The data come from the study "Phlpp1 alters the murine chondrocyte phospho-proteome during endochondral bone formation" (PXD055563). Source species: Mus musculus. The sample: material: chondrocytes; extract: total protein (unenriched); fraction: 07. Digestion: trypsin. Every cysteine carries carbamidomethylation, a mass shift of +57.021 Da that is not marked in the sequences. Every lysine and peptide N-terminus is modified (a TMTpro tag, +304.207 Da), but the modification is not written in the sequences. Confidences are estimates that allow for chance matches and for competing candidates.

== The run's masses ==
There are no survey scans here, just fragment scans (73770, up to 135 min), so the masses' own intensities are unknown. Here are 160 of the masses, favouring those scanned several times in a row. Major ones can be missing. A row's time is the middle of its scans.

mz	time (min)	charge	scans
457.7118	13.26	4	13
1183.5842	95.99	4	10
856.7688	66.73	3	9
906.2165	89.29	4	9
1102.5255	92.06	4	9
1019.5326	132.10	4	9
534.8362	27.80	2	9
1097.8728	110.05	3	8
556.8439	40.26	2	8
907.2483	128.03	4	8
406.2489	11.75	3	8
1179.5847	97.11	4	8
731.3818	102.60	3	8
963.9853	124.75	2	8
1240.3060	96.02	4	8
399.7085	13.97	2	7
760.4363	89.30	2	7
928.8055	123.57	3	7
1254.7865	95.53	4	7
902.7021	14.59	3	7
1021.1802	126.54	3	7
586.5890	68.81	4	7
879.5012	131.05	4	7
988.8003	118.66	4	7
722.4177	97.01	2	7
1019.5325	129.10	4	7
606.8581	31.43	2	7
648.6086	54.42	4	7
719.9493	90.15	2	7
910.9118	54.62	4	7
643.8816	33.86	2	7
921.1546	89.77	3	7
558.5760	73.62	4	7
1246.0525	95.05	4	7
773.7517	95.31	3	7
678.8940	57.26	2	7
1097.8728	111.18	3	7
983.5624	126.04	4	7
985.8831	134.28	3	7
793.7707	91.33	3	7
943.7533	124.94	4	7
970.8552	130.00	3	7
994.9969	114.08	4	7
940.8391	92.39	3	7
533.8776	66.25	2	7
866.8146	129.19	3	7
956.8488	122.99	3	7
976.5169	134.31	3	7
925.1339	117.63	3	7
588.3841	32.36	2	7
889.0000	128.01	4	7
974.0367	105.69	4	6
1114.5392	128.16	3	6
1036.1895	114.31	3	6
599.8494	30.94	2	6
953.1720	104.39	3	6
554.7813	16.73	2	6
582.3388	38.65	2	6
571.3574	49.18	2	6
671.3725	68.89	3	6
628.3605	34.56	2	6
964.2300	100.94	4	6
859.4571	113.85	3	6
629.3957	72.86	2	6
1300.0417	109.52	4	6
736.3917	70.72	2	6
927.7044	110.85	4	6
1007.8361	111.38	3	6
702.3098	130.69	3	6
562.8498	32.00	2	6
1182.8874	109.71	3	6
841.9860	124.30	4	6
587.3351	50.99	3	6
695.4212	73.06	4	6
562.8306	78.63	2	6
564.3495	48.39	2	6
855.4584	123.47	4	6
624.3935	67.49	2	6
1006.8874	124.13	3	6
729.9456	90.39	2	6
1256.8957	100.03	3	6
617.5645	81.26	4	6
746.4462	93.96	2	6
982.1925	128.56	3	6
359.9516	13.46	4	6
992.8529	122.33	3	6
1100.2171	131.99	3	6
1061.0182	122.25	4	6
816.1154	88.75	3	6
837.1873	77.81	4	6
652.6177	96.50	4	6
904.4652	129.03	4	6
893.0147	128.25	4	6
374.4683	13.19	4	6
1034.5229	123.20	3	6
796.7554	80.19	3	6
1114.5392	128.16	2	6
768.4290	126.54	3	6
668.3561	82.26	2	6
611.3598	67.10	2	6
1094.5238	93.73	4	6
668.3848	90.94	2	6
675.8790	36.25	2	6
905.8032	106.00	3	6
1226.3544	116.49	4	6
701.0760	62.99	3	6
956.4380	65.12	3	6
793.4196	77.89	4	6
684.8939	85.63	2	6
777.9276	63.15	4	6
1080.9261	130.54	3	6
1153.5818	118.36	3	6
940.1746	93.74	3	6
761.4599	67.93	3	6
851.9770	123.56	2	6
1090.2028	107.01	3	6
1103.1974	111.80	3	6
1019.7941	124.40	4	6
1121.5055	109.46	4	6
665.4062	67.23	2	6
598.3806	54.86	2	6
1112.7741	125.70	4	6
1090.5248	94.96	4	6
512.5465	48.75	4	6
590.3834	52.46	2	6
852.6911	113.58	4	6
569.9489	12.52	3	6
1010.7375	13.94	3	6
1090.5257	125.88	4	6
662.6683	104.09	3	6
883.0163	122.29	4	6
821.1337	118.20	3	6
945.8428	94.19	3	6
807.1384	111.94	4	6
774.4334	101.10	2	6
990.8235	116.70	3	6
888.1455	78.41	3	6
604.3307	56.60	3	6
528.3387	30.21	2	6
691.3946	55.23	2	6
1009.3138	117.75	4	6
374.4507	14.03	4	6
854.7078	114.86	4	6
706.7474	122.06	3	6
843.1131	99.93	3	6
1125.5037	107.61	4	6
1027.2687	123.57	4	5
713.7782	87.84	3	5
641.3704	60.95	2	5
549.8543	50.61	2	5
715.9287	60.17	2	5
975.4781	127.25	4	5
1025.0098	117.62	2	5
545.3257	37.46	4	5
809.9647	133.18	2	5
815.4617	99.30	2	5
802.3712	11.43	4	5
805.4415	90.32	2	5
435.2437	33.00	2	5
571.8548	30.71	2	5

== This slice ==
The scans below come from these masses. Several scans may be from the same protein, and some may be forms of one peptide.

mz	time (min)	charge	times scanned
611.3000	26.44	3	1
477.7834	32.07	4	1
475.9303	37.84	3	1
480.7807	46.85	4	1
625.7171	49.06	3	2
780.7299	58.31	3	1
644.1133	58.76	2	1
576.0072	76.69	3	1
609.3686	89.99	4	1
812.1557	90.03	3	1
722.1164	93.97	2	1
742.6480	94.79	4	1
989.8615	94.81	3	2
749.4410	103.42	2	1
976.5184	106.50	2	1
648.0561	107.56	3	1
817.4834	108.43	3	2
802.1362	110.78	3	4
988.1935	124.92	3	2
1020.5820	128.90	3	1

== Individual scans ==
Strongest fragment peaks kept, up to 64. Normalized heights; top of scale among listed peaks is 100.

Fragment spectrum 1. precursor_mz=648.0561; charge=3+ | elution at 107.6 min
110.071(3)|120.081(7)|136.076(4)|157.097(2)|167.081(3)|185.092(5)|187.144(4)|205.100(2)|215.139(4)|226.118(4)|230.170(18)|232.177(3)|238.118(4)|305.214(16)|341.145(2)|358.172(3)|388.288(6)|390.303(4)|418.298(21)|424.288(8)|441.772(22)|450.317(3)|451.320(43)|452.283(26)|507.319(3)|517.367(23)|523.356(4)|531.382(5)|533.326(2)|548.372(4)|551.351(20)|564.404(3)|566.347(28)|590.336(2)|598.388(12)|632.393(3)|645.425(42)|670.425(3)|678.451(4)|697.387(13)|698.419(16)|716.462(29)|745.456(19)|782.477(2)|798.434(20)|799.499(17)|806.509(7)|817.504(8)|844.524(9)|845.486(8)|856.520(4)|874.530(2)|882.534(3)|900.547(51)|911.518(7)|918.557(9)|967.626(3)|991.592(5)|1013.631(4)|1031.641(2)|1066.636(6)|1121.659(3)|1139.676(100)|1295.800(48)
What each peak is:
y1 +K	451.320
y2 +D	566.347
y3 +M	697.387
y4 +T	798.434
y5 +L	911.518
b1 +I	418.298
b2 +V	517.367
b3 +Q	645.425
b4 +A	716.462
b5 +T	817.504
b6 +T	918.557
b7 +L	1031.641
b5-H2O	799.499
b6-H2O	900.547
b7-H2O	1013.631
a1	390.303
internal TL-CO	187.144
internal TL	215.139
tag ion	305.214
Peptide candidates:
* IVQATTLLTMDK (prob. 0.99)
From: Afadin (Afdn, Q9QZQ1)

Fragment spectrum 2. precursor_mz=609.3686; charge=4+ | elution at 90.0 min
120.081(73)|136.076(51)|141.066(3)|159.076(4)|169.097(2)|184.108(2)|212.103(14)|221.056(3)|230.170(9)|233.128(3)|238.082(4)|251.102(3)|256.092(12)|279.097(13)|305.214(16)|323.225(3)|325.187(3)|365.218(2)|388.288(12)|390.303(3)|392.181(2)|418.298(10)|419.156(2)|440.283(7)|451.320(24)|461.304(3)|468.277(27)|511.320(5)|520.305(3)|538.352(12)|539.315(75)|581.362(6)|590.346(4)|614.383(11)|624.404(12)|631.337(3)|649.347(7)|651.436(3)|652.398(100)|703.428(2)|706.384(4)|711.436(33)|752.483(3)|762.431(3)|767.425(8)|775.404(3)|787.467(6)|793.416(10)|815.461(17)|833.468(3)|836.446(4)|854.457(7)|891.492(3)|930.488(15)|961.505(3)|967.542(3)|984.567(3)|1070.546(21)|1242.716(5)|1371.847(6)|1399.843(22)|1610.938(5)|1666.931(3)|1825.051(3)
What each peak is:
y1 +K	451.320
y2 +Y	614.383
y3 +P	711.436
b1 +I	418.298
b2 +Y	581.362
b3 +A	652.398
b4 +D	767.425
b5 +S	854.457
b6 +L	967.542
b7 +K	1399.843
b9 +PN	1610.938
b5-H2O	836.446
a1	390.303
a3	624.404
a7	1371.847
internal PNI	325.187
imm(Y)	136.076
tag ion	305.214
Peptide candidates:
* IYADSLKPNIPYK (prob. 0.99)
From: Afadin (Afdn, Q9QZQ1)

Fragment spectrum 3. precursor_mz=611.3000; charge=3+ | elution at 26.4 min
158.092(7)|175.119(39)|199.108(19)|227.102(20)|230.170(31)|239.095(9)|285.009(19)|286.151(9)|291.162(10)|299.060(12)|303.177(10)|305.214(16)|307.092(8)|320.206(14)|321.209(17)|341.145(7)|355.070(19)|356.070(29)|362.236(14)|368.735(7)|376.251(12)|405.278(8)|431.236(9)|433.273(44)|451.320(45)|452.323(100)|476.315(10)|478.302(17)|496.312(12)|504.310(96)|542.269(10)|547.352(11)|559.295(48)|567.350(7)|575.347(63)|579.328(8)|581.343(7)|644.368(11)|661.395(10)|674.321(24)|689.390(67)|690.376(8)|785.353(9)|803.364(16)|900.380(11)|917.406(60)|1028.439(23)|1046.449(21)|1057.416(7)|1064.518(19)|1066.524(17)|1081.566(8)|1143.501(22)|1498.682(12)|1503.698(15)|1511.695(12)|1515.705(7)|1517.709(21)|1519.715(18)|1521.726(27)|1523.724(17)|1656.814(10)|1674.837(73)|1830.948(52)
What each peak is:
y1 +R	175.119
y2 +Q	303.177
y3 +Q	431.236
y4 +Q	559.295
y5 +D	674.321
y6 +E	803.364
y7 +N	917.406
y8 +E	1046.449
y9 +P	1143.501
b1 +G	362.236
b2 +A	433.273
b3 +A	504.310
b4 +A	575.347
b5 +N	689.390
y1-NH3	158.092
y2-NH3	286.151
y4-NH3	542.269
y6-H2O	785.353
y7-NH3	900.380
y8-H2O	1028.439
b12-H2O	1511.695
a2	405.278
a3	476.315
a4	547.352
a5	661.395
internal PE-CO	199.108
internal PE	227.102
internal NPE	341.145
tag ion	305.214
Peptide candidates:
* GAAANPENEDQQQR (prob. 0.99)
From: Talin-2 (Tln2, Q71LX4)

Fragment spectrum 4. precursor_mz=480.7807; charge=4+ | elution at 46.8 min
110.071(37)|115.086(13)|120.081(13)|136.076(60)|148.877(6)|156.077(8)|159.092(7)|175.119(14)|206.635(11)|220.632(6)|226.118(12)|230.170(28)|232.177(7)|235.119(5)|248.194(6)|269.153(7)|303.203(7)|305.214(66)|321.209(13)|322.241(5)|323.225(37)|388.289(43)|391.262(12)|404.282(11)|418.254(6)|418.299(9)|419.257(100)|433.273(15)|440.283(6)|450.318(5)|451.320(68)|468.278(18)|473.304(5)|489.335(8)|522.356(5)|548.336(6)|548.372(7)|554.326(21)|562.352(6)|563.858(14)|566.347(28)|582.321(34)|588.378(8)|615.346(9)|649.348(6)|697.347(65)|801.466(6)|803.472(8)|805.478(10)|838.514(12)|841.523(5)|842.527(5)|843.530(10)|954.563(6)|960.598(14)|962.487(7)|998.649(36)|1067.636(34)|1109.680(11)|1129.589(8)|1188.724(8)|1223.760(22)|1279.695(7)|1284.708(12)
What each peak is:
y1 +K	451.320
y2 +D	566.347
y3 +K	998.649
y4 2+ +Q	563.858
y5 +P	1223.760
b1 +N	419.257
b2 +Y	582.321
b3 +D	697.347
y2-H2O	548.336
y4-NH3	1109.680
a1	391.262
a2	554.326
internal PQ	226.118
imm(Y)	136.076
tag ion	305.214
Peptide candidates:
* NYDPQKDK (prob. 0.99)
From: Large ribosomal subunit protein uL1 (Rpl10a, P53026)

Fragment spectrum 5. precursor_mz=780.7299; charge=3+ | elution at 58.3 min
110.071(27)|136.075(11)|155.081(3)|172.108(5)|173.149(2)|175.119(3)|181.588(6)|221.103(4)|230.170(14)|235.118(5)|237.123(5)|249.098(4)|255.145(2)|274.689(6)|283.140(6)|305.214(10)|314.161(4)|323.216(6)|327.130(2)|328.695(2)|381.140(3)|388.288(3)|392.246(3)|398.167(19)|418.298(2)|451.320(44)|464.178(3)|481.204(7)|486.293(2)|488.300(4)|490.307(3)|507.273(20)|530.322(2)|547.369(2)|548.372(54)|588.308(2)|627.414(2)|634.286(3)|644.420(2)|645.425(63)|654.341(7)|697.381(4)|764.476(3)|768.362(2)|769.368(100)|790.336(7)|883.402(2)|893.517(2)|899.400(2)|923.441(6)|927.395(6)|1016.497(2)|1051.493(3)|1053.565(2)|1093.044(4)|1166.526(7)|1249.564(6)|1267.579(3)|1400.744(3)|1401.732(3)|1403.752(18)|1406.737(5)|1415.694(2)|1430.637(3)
What each peak is:
y1 +K	451.320
y2 +P	548.372
y2 2+	274.689
y3 +P	645.425
y3 2+	323.216
b1 +S	392.246
b2 +D	507.273
b3 +F	654.341
b4 +D	769.368
b6 +PG	923.441
b7 +Q	1051.493
b8 +D	1166.526
b9 +T	1267.579
b10 +Y	1430.637
y3-H2O	627.414
y4-H2O	764.476
y5-NH3	893.517
b9-H2O	1249.564
internal PG	155.081
internal HP	235.118
internal PGQ	283.140
internal DPGQ	398.167
imm(H)	110.071
imm(Y)	136.075
tag ion	305.214
Peptide candidates:
* SDFDPGQDTYQHPPK (prob. 0.99)
From: Aconitate hydratase, mitochondrial (Aco2, Q99KI0)

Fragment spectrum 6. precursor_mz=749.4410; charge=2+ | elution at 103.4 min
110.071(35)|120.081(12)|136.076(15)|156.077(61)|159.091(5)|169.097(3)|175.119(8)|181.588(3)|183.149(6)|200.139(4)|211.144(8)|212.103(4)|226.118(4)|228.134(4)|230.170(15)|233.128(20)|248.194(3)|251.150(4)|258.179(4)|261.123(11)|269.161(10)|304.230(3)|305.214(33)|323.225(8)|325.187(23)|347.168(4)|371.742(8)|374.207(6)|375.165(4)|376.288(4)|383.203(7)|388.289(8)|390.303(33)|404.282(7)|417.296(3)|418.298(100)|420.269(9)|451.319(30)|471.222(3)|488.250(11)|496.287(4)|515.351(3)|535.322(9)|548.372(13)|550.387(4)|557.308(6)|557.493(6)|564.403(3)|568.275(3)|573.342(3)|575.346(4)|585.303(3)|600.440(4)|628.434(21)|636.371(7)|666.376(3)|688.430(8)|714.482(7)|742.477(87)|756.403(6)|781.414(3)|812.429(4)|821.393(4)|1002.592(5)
What each peak is:
y1 +H	156.077
y2 +L	269.161
y3 +N	383.203
y4 +L	496.287
y6 +PY	756.403
b1 +I	418.298
b2 +P	515.351
b3 +L	628.434
b4 +N	742.477
b6 +PY	1002.592
y2-H2O	251.150
a1	390.303
a3	600.440
a4	714.482
internal PL-CO	183.149
internal LN-CO	200.139
internal PL	211.144
internal NP	212.103
internal LN	228.134
internal PY-CO	233.128
internal PY	261.123
internal PLN	325.187
internal PYL	374.207
internal NPY	375.165
internal LNPY	488.250
internal PLNPY	585.303
imm(H)	110.071
imm(Y)	136.076
tag ion	305.214
Peptide candidates:
* IPLNPYLNLH (prob. 0.99)
From: Ribonucleoprotein PTB-binding 1 (Raver1, Q9CW46)

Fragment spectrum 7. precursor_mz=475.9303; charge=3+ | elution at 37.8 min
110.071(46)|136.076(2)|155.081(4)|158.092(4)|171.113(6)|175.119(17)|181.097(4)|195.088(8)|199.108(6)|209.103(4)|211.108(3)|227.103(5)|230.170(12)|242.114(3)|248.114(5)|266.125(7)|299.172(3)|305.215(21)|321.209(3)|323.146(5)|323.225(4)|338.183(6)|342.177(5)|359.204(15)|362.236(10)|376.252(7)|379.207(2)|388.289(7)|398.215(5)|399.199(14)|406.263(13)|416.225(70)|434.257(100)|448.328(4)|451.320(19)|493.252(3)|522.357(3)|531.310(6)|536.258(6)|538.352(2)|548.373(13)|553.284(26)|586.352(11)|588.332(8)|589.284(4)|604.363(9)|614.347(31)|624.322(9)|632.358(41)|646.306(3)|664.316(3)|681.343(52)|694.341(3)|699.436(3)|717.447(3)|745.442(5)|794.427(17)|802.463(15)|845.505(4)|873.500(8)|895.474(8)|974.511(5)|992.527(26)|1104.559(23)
What each peak is:
y1 +R	175.119
y3 +PS	359.204
y4 +G	416.225
y5 +H	553.284
y6 +A	624.322
y7 +G	681.343
y8 +L	794.427
y9 +T	895.474
y10 +P	992.527
b1 +E	434.257
b2 +P	531.310
b3 +T	632.358
b4 +L	745.442
b5 +G	802.463
b6 +A	873.500
y1-NH3	158.092
y3-NH3	342.177
y4-H2O	398.215
y4-NH3	399.199
y5-NH3	536.258
y7-NH3	664.316
y10-H2O	974.511
b3-H2O	614.347
a1	406.263
a3	604.363
a4	717.447
a6	845.505
internal GP	155.081
internal LG	171.113
internal PT-H2O	181.097
internal HG	195.088
internal PT	199.108
internal AH	209.103
internal GPS	242.114
internal GAH	266.125
internal GAHG	323.146
internal LGAH	379.207
imm(H)	110.071
tag ion	305.215
Peptide candidates:
* EPTLGAHGPSR (prob. 0.99)
From: Ribonucleoprotein PTB-binding 1 (Raver1, Q9CW46)

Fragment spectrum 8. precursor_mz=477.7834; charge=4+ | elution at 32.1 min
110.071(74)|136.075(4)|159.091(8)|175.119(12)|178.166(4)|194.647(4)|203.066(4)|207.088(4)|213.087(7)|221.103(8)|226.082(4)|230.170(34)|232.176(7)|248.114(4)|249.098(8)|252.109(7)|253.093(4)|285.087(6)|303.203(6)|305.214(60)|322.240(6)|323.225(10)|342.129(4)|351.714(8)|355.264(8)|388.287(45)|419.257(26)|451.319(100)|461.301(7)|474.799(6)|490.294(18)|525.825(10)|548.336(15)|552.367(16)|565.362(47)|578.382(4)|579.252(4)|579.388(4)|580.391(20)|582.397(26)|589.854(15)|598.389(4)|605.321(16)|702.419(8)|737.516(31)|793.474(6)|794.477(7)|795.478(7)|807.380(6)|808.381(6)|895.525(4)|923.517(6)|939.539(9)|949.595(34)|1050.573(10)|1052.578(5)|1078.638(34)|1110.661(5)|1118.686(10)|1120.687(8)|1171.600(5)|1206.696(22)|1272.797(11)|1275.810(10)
What each peak is:
y1 +K	451.319
y2 +N	565.362
y3 +H	702.419
y3 2+	351.714
y7	1171.600
b1 +K	737.516
b3 +PD	949.595
b4 +E	1078.638
b5 +Q	1206.696
y2-NH3	548.336
internal PD	213.087
internal HN	252.109
internal PDE	342.129
imm(H)	110.071
tag ion	305.214
Peptide candidates:
* KPDEQHNK (prob. 0.99)
From: AKT-interacting protein (Aktip, Q64362)

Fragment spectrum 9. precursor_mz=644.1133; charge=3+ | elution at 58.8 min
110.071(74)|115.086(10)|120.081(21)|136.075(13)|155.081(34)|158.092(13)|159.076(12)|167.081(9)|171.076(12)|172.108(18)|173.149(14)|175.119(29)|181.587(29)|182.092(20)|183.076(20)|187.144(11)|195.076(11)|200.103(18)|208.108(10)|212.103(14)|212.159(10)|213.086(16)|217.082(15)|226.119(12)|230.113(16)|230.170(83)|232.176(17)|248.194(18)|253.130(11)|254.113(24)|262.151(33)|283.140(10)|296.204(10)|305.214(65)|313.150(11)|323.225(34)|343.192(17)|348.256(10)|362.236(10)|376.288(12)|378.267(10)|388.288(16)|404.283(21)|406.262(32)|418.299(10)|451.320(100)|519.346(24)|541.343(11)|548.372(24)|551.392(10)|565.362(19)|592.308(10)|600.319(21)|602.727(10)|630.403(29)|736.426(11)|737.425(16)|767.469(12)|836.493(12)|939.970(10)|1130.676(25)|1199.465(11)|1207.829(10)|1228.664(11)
What each peak is: none
Peptide candidates: unknown

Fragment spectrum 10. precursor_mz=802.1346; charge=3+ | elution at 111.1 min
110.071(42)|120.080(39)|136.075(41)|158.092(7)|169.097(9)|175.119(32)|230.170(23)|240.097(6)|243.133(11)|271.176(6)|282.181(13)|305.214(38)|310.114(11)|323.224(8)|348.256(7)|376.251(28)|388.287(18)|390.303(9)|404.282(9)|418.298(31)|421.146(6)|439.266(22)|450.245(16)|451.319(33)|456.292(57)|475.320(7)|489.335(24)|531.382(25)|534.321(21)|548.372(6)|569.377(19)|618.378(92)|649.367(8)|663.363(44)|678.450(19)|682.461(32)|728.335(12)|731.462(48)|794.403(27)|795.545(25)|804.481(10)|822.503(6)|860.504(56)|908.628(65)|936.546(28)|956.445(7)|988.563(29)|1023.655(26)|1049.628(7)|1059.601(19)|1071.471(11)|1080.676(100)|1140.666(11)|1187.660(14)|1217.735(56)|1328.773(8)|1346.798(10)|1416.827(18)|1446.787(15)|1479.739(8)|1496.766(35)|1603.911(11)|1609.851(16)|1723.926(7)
What each peak is:
y1 +R	175.119
y4 +PAL	456.292
y5 +L	569.377
y6 +L	682.461
y7 +L	795.545
y8 +L	908.628
y9 +D	1023.655
y10 +G	1080.676
y11 +H	1217.735
y13 +AQ	1416.827
b1 +A	376.251
b2 +L	489.335
b3 +E	618.378
b4 +L	731.462
b5 +E	860.504
b6 +Q	988.563
b7 +A	1059.601
b8 +Q	1187.660
b11 +HGD	1496.766
b12 +L	1609.851
y1-NH3	158.092
y2-NH3	271.176
y4-NH3	439.266
y12-NH3	1328.773
b11-NH3	1479.739
a1	348.256
internal PA	169.097
internal LE	243.133
internal LPA	282.181
internal HGD	310.114
imm(H)	110.071
tag ion	305.214
Peptide candidates:
* ALELEQAQHGDLLLLPALR (prob. 0.99)
From: Beta-1,3-galactosyltransferase 6 (B3galt6, Q91Z92)

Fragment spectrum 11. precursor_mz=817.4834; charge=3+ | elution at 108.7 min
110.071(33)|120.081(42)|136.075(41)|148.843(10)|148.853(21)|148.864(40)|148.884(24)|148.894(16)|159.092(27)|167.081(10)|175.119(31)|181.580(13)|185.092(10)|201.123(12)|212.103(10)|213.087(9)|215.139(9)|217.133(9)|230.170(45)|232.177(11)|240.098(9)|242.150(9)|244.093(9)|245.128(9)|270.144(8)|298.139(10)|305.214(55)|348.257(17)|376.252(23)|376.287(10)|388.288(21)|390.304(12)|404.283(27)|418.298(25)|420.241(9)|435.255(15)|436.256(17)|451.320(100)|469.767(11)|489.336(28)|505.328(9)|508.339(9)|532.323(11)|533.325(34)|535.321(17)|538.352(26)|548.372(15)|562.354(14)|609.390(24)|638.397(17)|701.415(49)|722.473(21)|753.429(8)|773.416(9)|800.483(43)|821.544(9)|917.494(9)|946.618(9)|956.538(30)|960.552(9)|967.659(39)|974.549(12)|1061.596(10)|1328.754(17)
What each peak is: none
Peptide candidates: no peptide assigned

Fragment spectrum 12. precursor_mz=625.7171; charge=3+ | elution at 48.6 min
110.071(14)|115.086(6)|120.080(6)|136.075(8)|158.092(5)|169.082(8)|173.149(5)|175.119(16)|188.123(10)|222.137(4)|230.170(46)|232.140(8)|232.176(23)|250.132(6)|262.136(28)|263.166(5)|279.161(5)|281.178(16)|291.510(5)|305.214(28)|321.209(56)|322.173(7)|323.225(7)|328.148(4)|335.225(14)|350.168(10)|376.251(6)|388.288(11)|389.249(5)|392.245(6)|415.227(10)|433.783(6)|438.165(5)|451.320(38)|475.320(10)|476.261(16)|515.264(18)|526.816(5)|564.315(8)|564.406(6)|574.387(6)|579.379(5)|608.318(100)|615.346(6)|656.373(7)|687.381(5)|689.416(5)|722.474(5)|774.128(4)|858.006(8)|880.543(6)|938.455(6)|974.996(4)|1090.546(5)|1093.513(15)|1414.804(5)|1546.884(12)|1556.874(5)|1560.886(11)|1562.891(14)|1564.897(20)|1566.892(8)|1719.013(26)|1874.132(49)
What each peak is:
y1 +K	451.320
y2 +L	564.406
y4 +GT	722.474
y6 +GT	880.543
b2 2+ +KE	433.783
b4 2+ +EG	526.816
b7 2+ +TGT	656.373
tag ion	305.214
Peptide candidates:
* KEEGTGTLK (prob. 0.90)
From: Talin-2 (Tln2, Q71LX4)

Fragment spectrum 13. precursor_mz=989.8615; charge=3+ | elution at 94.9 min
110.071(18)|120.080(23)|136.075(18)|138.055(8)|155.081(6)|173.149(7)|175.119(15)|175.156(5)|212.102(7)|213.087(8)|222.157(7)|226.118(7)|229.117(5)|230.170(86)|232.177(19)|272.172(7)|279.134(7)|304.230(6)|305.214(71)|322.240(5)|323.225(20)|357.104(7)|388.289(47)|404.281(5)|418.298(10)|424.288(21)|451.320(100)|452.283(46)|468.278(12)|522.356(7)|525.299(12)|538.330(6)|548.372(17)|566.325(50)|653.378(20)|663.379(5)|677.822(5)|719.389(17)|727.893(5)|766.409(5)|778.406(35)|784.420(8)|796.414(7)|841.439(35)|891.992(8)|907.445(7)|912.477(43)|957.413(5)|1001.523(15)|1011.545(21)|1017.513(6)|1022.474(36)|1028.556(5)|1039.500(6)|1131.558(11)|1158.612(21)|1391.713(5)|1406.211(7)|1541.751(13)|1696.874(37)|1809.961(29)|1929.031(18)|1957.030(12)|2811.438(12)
What each peak is:
y1 +K	451.320
y3 +SD	653.378
y4 +M	784.420
y5 +G	841.439
y6 +A	912.477
y7 +V	1011.545
y8 +F	1158.612
b1 +F	452.283
b2 +N	566.325
b3 +P	663.379
b4 +D	778.406
b5 +E	907.445
b6 +D	1022.474
b7 2+ +K	727.893
b9 +QN	1696.874
b10 +L	1809.961
b11 +F	1957.030
b12 2+ +V	1028.556
y4-H2O	766.409
a1	424.288
a2	538.330
a11	1929.031
internal NP	212.102
internal PD	213.087
internal PDEDKQ	1017.513
imm(F)	120.080
tag ion	305.214
Peptide candidates:
* FNPDEDKQNLFVAGMSDK (prob. 0.99)
From: Pre-mRNA-processing factor 17 (Cdc40, Q9DC48)

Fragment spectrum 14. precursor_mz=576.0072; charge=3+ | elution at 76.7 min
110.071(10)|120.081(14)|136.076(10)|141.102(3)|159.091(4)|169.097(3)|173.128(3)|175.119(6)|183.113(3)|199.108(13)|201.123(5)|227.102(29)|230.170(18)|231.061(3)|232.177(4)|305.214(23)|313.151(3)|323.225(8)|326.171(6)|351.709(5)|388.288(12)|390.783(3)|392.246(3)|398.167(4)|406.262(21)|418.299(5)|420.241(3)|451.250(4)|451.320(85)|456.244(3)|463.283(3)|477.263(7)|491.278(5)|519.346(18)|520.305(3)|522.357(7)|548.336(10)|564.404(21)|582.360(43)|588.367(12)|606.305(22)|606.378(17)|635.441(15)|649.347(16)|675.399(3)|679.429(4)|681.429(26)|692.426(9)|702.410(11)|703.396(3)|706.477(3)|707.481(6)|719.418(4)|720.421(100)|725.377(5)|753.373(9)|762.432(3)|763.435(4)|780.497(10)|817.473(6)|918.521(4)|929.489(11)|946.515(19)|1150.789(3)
What each peak is:
y1 +K	451.320
y2 +M	582.360
y3 +V	681.429
y4 +V	780.497
b1 +T	406.262
b2 +I	519.346
b3 +S	606.378
b4 +N	720.421
b5 +P	817.473
b6 +E	946.515
b3-H2O	588.367
b4-H2O	702.410
b4-NH3	703.396
b6-NH3	929.489
a4	692.426
a6	918.521
internal IS-CO	173.128
internal IS-H2O	183.113
internal PE-CO	199.108
internal IS	201.123
internal PE	227.102
internal PEV	326.171
tag ion	305.214
Peptide candidates:
* TISNPEVVMK (prob. 0.99)
From: Afadin (Afdn, Q9QZQ1)

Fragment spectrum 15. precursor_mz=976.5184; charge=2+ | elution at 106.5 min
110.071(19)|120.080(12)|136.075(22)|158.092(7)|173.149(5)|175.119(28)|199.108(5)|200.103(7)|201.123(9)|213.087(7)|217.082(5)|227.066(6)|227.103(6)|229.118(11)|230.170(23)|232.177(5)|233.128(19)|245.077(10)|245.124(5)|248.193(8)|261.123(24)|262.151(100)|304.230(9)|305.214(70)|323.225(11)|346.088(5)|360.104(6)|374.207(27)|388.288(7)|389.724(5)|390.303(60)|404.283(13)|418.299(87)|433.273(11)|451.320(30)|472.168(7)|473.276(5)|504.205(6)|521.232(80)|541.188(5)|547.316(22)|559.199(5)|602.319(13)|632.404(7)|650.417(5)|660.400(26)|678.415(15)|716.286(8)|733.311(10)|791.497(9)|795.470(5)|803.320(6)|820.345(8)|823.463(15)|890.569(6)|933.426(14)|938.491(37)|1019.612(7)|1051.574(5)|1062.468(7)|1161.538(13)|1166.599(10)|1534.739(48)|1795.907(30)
What each peak is:
y1 +R	175.119
y2 +S	262.151
y5 +GSD	521.232
y7 +PD	733.311
y8 +S	820.345
y9 +L	933.426
y10 +E	1062.468
y11 +V	1161.538
y14 +PYL	1534.739
b1 +L	418.299
b3 +PY	678.415
b4 +L	791.497
b5 +V	890.569
b6 +E	1019.612
y1-NH3	158.092
y2-NH3	245.124
y5-NH3	504.205
y7-NH3	716.286
y8-NH3	803.320
b3-H2O	660.400
a1	390.303
a3	650.417
internal LS	201.123
internal PD	213.087
internal VE	229.118
internal PY-CO	233.128
internal PY	261.123
internal PYL	374.207
internal PDGSD	472.168
internal PYLV	473.276
internal PDGSDS	559.199
internal PYLVE	602.319
imm(Y)	136.075
tag ion	305.214
Peptide candidates:
* LPYLVELSPDGSDSR (prob. 0.99)
From: a variant or close relative of Afadin (Afdn, Q9QZQ1)

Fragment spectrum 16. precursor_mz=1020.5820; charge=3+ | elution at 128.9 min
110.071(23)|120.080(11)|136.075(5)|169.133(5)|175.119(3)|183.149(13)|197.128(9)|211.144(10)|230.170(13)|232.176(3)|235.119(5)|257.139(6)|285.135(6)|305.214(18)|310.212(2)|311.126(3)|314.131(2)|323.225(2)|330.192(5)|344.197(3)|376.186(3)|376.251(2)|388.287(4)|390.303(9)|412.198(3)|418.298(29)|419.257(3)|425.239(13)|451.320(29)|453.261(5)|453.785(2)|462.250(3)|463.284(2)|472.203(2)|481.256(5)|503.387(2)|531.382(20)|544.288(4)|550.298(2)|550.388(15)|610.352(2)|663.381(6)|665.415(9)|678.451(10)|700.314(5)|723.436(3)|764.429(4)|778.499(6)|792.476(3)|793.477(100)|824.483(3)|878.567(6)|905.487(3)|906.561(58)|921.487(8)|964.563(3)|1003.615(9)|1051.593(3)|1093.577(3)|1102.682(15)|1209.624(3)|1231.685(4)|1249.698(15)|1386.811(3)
What each peak is:
y1 +K	451.320
y2 +V	550.388
y3 +D	665.415
y4 +L	778.499
y6 +GE	964.563
y7 +S	1051.593
y9 +PT	1249.698
b1 +L	418.298
b2 +L	531.382
b3 +F	678.451
b4 +D	793.477
b5 +I	906.561
b6 +P	1003.615
b7 +V	1102.682
b9 +FH	1386.811
y9-H2O	1231.685
a1	390.303
a2	503.387
a5	878.567
internal PV-CO	169.133
internal IP-CO	183.149
internal PV	197.128
internal IP	211.144
internal HP	235.119
internal FH-CO	257.139
internal FH	285.135
internal IPV	310.212
internal PVF	344.197
internal LFD	376.186
internal DIPV	425.239
internal PTSGE	472.203
internal PVFH	481.256
imm(H)	110.071
imm(F)	120.080
tag ion	305.214
Peptide candidates:
* LLFDIPVFHPLVDPTSGELDVK (prob. 0.99)
From: AKT-interacting protein (Aktip, Q64362)

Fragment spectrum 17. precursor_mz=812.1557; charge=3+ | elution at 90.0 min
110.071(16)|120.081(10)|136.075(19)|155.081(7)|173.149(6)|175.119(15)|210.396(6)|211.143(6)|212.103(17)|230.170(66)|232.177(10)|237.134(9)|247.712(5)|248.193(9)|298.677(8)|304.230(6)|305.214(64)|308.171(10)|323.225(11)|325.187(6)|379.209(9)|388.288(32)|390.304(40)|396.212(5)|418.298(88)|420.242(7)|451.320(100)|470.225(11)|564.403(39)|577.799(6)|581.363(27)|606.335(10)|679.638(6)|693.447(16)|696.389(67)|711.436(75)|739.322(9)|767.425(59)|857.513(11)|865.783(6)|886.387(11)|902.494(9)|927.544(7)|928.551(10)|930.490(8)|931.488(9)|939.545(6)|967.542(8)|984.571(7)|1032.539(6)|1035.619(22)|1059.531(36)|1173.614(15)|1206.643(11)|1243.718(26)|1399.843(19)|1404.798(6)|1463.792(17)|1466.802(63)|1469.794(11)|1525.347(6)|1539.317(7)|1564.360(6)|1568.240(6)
Same neutral mass as scan 2, at another charge and at about the same time. Shared peaks include scan 2's b1, b2, b4, b6, b7, y1 and y3.
What each peak is:
y1 +K	451.320
y3 +PY	711.436
y6 +PNI	1035.619
y11 2+	927.544
b1 +I	418.298
b2 +Y	581.363
b4 +AD	767.425
b6 +SL	967.542
b7 +K	1399.843
a1	390.304
a6	939.545
internal PNI	325.187
imm(Y)	136.075
tag ion	305.214
Peptide candidates:
* IYADSLKPNIPYK (prob. 0.98)
From: Afadin (Afdn, Q9QZQ1)

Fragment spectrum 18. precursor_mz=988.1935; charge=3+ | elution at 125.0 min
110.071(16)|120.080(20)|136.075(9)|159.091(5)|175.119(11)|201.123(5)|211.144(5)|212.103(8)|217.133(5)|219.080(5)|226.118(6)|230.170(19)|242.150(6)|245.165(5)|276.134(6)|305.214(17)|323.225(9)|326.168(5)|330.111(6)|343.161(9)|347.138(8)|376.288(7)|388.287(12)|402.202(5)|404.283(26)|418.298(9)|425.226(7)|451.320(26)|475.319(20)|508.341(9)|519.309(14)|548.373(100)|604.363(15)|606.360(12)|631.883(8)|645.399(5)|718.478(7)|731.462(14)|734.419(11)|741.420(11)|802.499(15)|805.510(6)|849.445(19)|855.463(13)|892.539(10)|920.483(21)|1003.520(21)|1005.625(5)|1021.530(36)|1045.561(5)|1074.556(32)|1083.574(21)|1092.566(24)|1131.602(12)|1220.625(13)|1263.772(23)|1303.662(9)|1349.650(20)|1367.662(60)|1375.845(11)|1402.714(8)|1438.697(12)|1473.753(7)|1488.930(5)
What each peak is:
y1 +K	451.320
y2 +P	548.373
y4 +GL	718.478
y5 +S	805.510
y6 +S	892.539
y7 +I	1005.625
b1 +V	404.283
b2 +A	475.319
b3 +M	606.360
b4 +Q	734.419
b5 +D	849.445
b6 +A	920.483
b7 +T	1021.530
b8 +A	1092.566
b9 +Q	1220.625
b10 +M(+15.99)	1367.662
b11 +A	1438.697
b7-H2O	1003.520
b8-H2O	1074.556
b10-CH4SO	1303.662
b10-H2O	1349.650
a1	376.288
internal IS	201.123
internal LP	211.144
internal M(+15.99)A	219.080
internal LQ	242.150
internal QF	276.134
internal AQM(+15.99)	347.138
imm(F)	120.080
tag ion	305.214
Peptide candidates:
* VAMQDATAQM(+15.99)AMLQFISSGLPK (prob. 0.95)
From: Aconitate hydratase, mitochondrial (Aco2, Q99KI0)

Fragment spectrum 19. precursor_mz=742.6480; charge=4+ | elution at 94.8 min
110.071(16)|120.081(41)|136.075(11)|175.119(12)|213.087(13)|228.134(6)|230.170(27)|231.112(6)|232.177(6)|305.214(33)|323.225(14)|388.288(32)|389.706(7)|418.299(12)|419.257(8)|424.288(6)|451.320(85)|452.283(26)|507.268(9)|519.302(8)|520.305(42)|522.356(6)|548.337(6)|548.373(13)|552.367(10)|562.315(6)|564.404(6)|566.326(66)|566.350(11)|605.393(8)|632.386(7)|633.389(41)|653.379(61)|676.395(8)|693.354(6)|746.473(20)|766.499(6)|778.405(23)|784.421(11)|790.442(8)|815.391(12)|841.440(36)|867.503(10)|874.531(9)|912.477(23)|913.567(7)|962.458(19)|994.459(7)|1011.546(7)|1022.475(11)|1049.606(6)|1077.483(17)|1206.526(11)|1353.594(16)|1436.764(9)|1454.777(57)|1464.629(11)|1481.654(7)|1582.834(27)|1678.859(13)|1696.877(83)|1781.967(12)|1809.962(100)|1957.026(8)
The same neutral mass as scan 13, in a different charge state and at about the same time. Recurring here: scan 13's b10, b11, y1, y3, y4, y5, y6 and y7.
What each peak is:
y1 +K	451.320
y2 +D	566.350
y3 +S	653.379
y4 +M	784.421
y5 +G	841.440
y6 +A	912.477
y7 +V	1011.546
b1 +F	452.283
b2 +N	566.326
b4 +PD	778.405
b6 +ED	1022.475
b7 +K	1454.777
b8 +Q	1582.834
b9 +N	1696.877
b10 +L	1809.962
b11 +F	1957.026
y2-H2O	548.337
b7-H2O	1436.764
b9-H2O	1678.859
a1	424.288
a10	1781.967
internal PD	213.087
internal NL	228.134
internal DKQ	676.395
internal DKQN	790.442
imm(F)	120.081
tag ion	305.214
Peptide candidates:
* FNPDEDKQNLFVAGMSDK (prob. 0.99)
From: Pre-mRNA-processing factor 17 (Cdc40, Q9DC48)

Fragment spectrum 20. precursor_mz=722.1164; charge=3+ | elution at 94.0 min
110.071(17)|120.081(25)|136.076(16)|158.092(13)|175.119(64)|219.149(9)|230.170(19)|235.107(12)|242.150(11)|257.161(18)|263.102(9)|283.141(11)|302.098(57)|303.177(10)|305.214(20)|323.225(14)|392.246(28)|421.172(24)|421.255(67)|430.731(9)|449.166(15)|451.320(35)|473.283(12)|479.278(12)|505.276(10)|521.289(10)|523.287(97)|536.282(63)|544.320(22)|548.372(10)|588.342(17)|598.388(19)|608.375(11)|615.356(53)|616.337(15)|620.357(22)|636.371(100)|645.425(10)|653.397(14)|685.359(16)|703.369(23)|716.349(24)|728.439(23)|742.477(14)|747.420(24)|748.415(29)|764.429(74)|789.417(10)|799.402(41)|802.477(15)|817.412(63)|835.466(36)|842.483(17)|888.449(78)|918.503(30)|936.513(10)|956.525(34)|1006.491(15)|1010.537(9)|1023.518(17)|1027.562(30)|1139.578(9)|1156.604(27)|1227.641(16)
What each peak is:
y1 +K	451.320
y2 +P	548.372
y3 +P	645.425
y4 +P	742.477
imm(F)	120.081
imm(Y)	136.076
tag ion	305.214
Peptide candidates:
* YFVLYKPPPK (prob. 0.90)
From: Activating signal cointegrator 1 complex subunit 2 (Ascc2, Q91WR3)

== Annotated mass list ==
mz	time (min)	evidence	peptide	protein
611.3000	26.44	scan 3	GAAANPENEDQQQR	Tln2
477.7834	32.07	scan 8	KPDEQHNK	Aktip
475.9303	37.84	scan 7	EPTLGAHGPSR	Raver1
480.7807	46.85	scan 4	NYDPQKDK	Rpl10a
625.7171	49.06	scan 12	KEEGTGTLK	Tln2
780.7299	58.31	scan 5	SDFDPGQDTYQHPPK	Aco2
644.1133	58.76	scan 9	unknown	-
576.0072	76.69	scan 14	TISNPEVVMK	Afdn
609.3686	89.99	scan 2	IYADSLKPNIPYK	Afdn
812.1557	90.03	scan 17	IYADSLKPNIPYK	Afdn
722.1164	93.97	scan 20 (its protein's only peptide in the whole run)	YFVLYKPPPK	Ascc2 (rests on one peptide)
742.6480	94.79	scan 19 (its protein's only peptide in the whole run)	FNPDEDKQNLFVAGMSDK	Cdc40 (rests on one peptide)
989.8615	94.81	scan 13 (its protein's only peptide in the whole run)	FNPDEDKQNLFVAGMSDK	Cdc40 (rests on one peptide)
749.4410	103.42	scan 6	IPLNPYLNLH	Raver1
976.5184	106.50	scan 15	LPYLVELSPDGSDSR	a variant or close relative of Afdn
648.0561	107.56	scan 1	IVQATTLLTMDK	Afdn
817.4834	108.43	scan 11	unknown	-
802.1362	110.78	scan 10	ALELEQAQHGDLLLLPALR	B3galt6
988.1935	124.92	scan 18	VAMQDATAQM(+15.99)AMLQFISSGLPK	Aco2
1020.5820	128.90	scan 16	LLFDIPVFHPLVDPTSGELDVK	Aktip

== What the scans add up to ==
- Scans 1, 2, 14, 15 and 17: 4 peptides of Afadin (Afdn, Q9QZQ1) or of its close relatives.
- Scans 3 and 12: 2 peptides of Talin-2 (Tln2, Q71LX4). These scans cover residues 140-148 and 880-893 of its 2375 residues.
- Scans 5 and 18: 2 peptides of Aconitate hydratase, mitochondrial (Aco2, Q99KI0). These scans cover residues 96-117 and 535-549 of its 780 residues.
- Scans 6 and 7: 2 peptides of Ribonucleoprotein PTB-binding 1 (Raver1, Q9CW46). These scans cover residues 510-519 and 612-622 of its 748 residues.
- Scans 8 and 16: 2 peptides of AKT-interacting protein (Aktip, Q64362). These scans cover residues 140-161 and 258-265 of its 292 residues.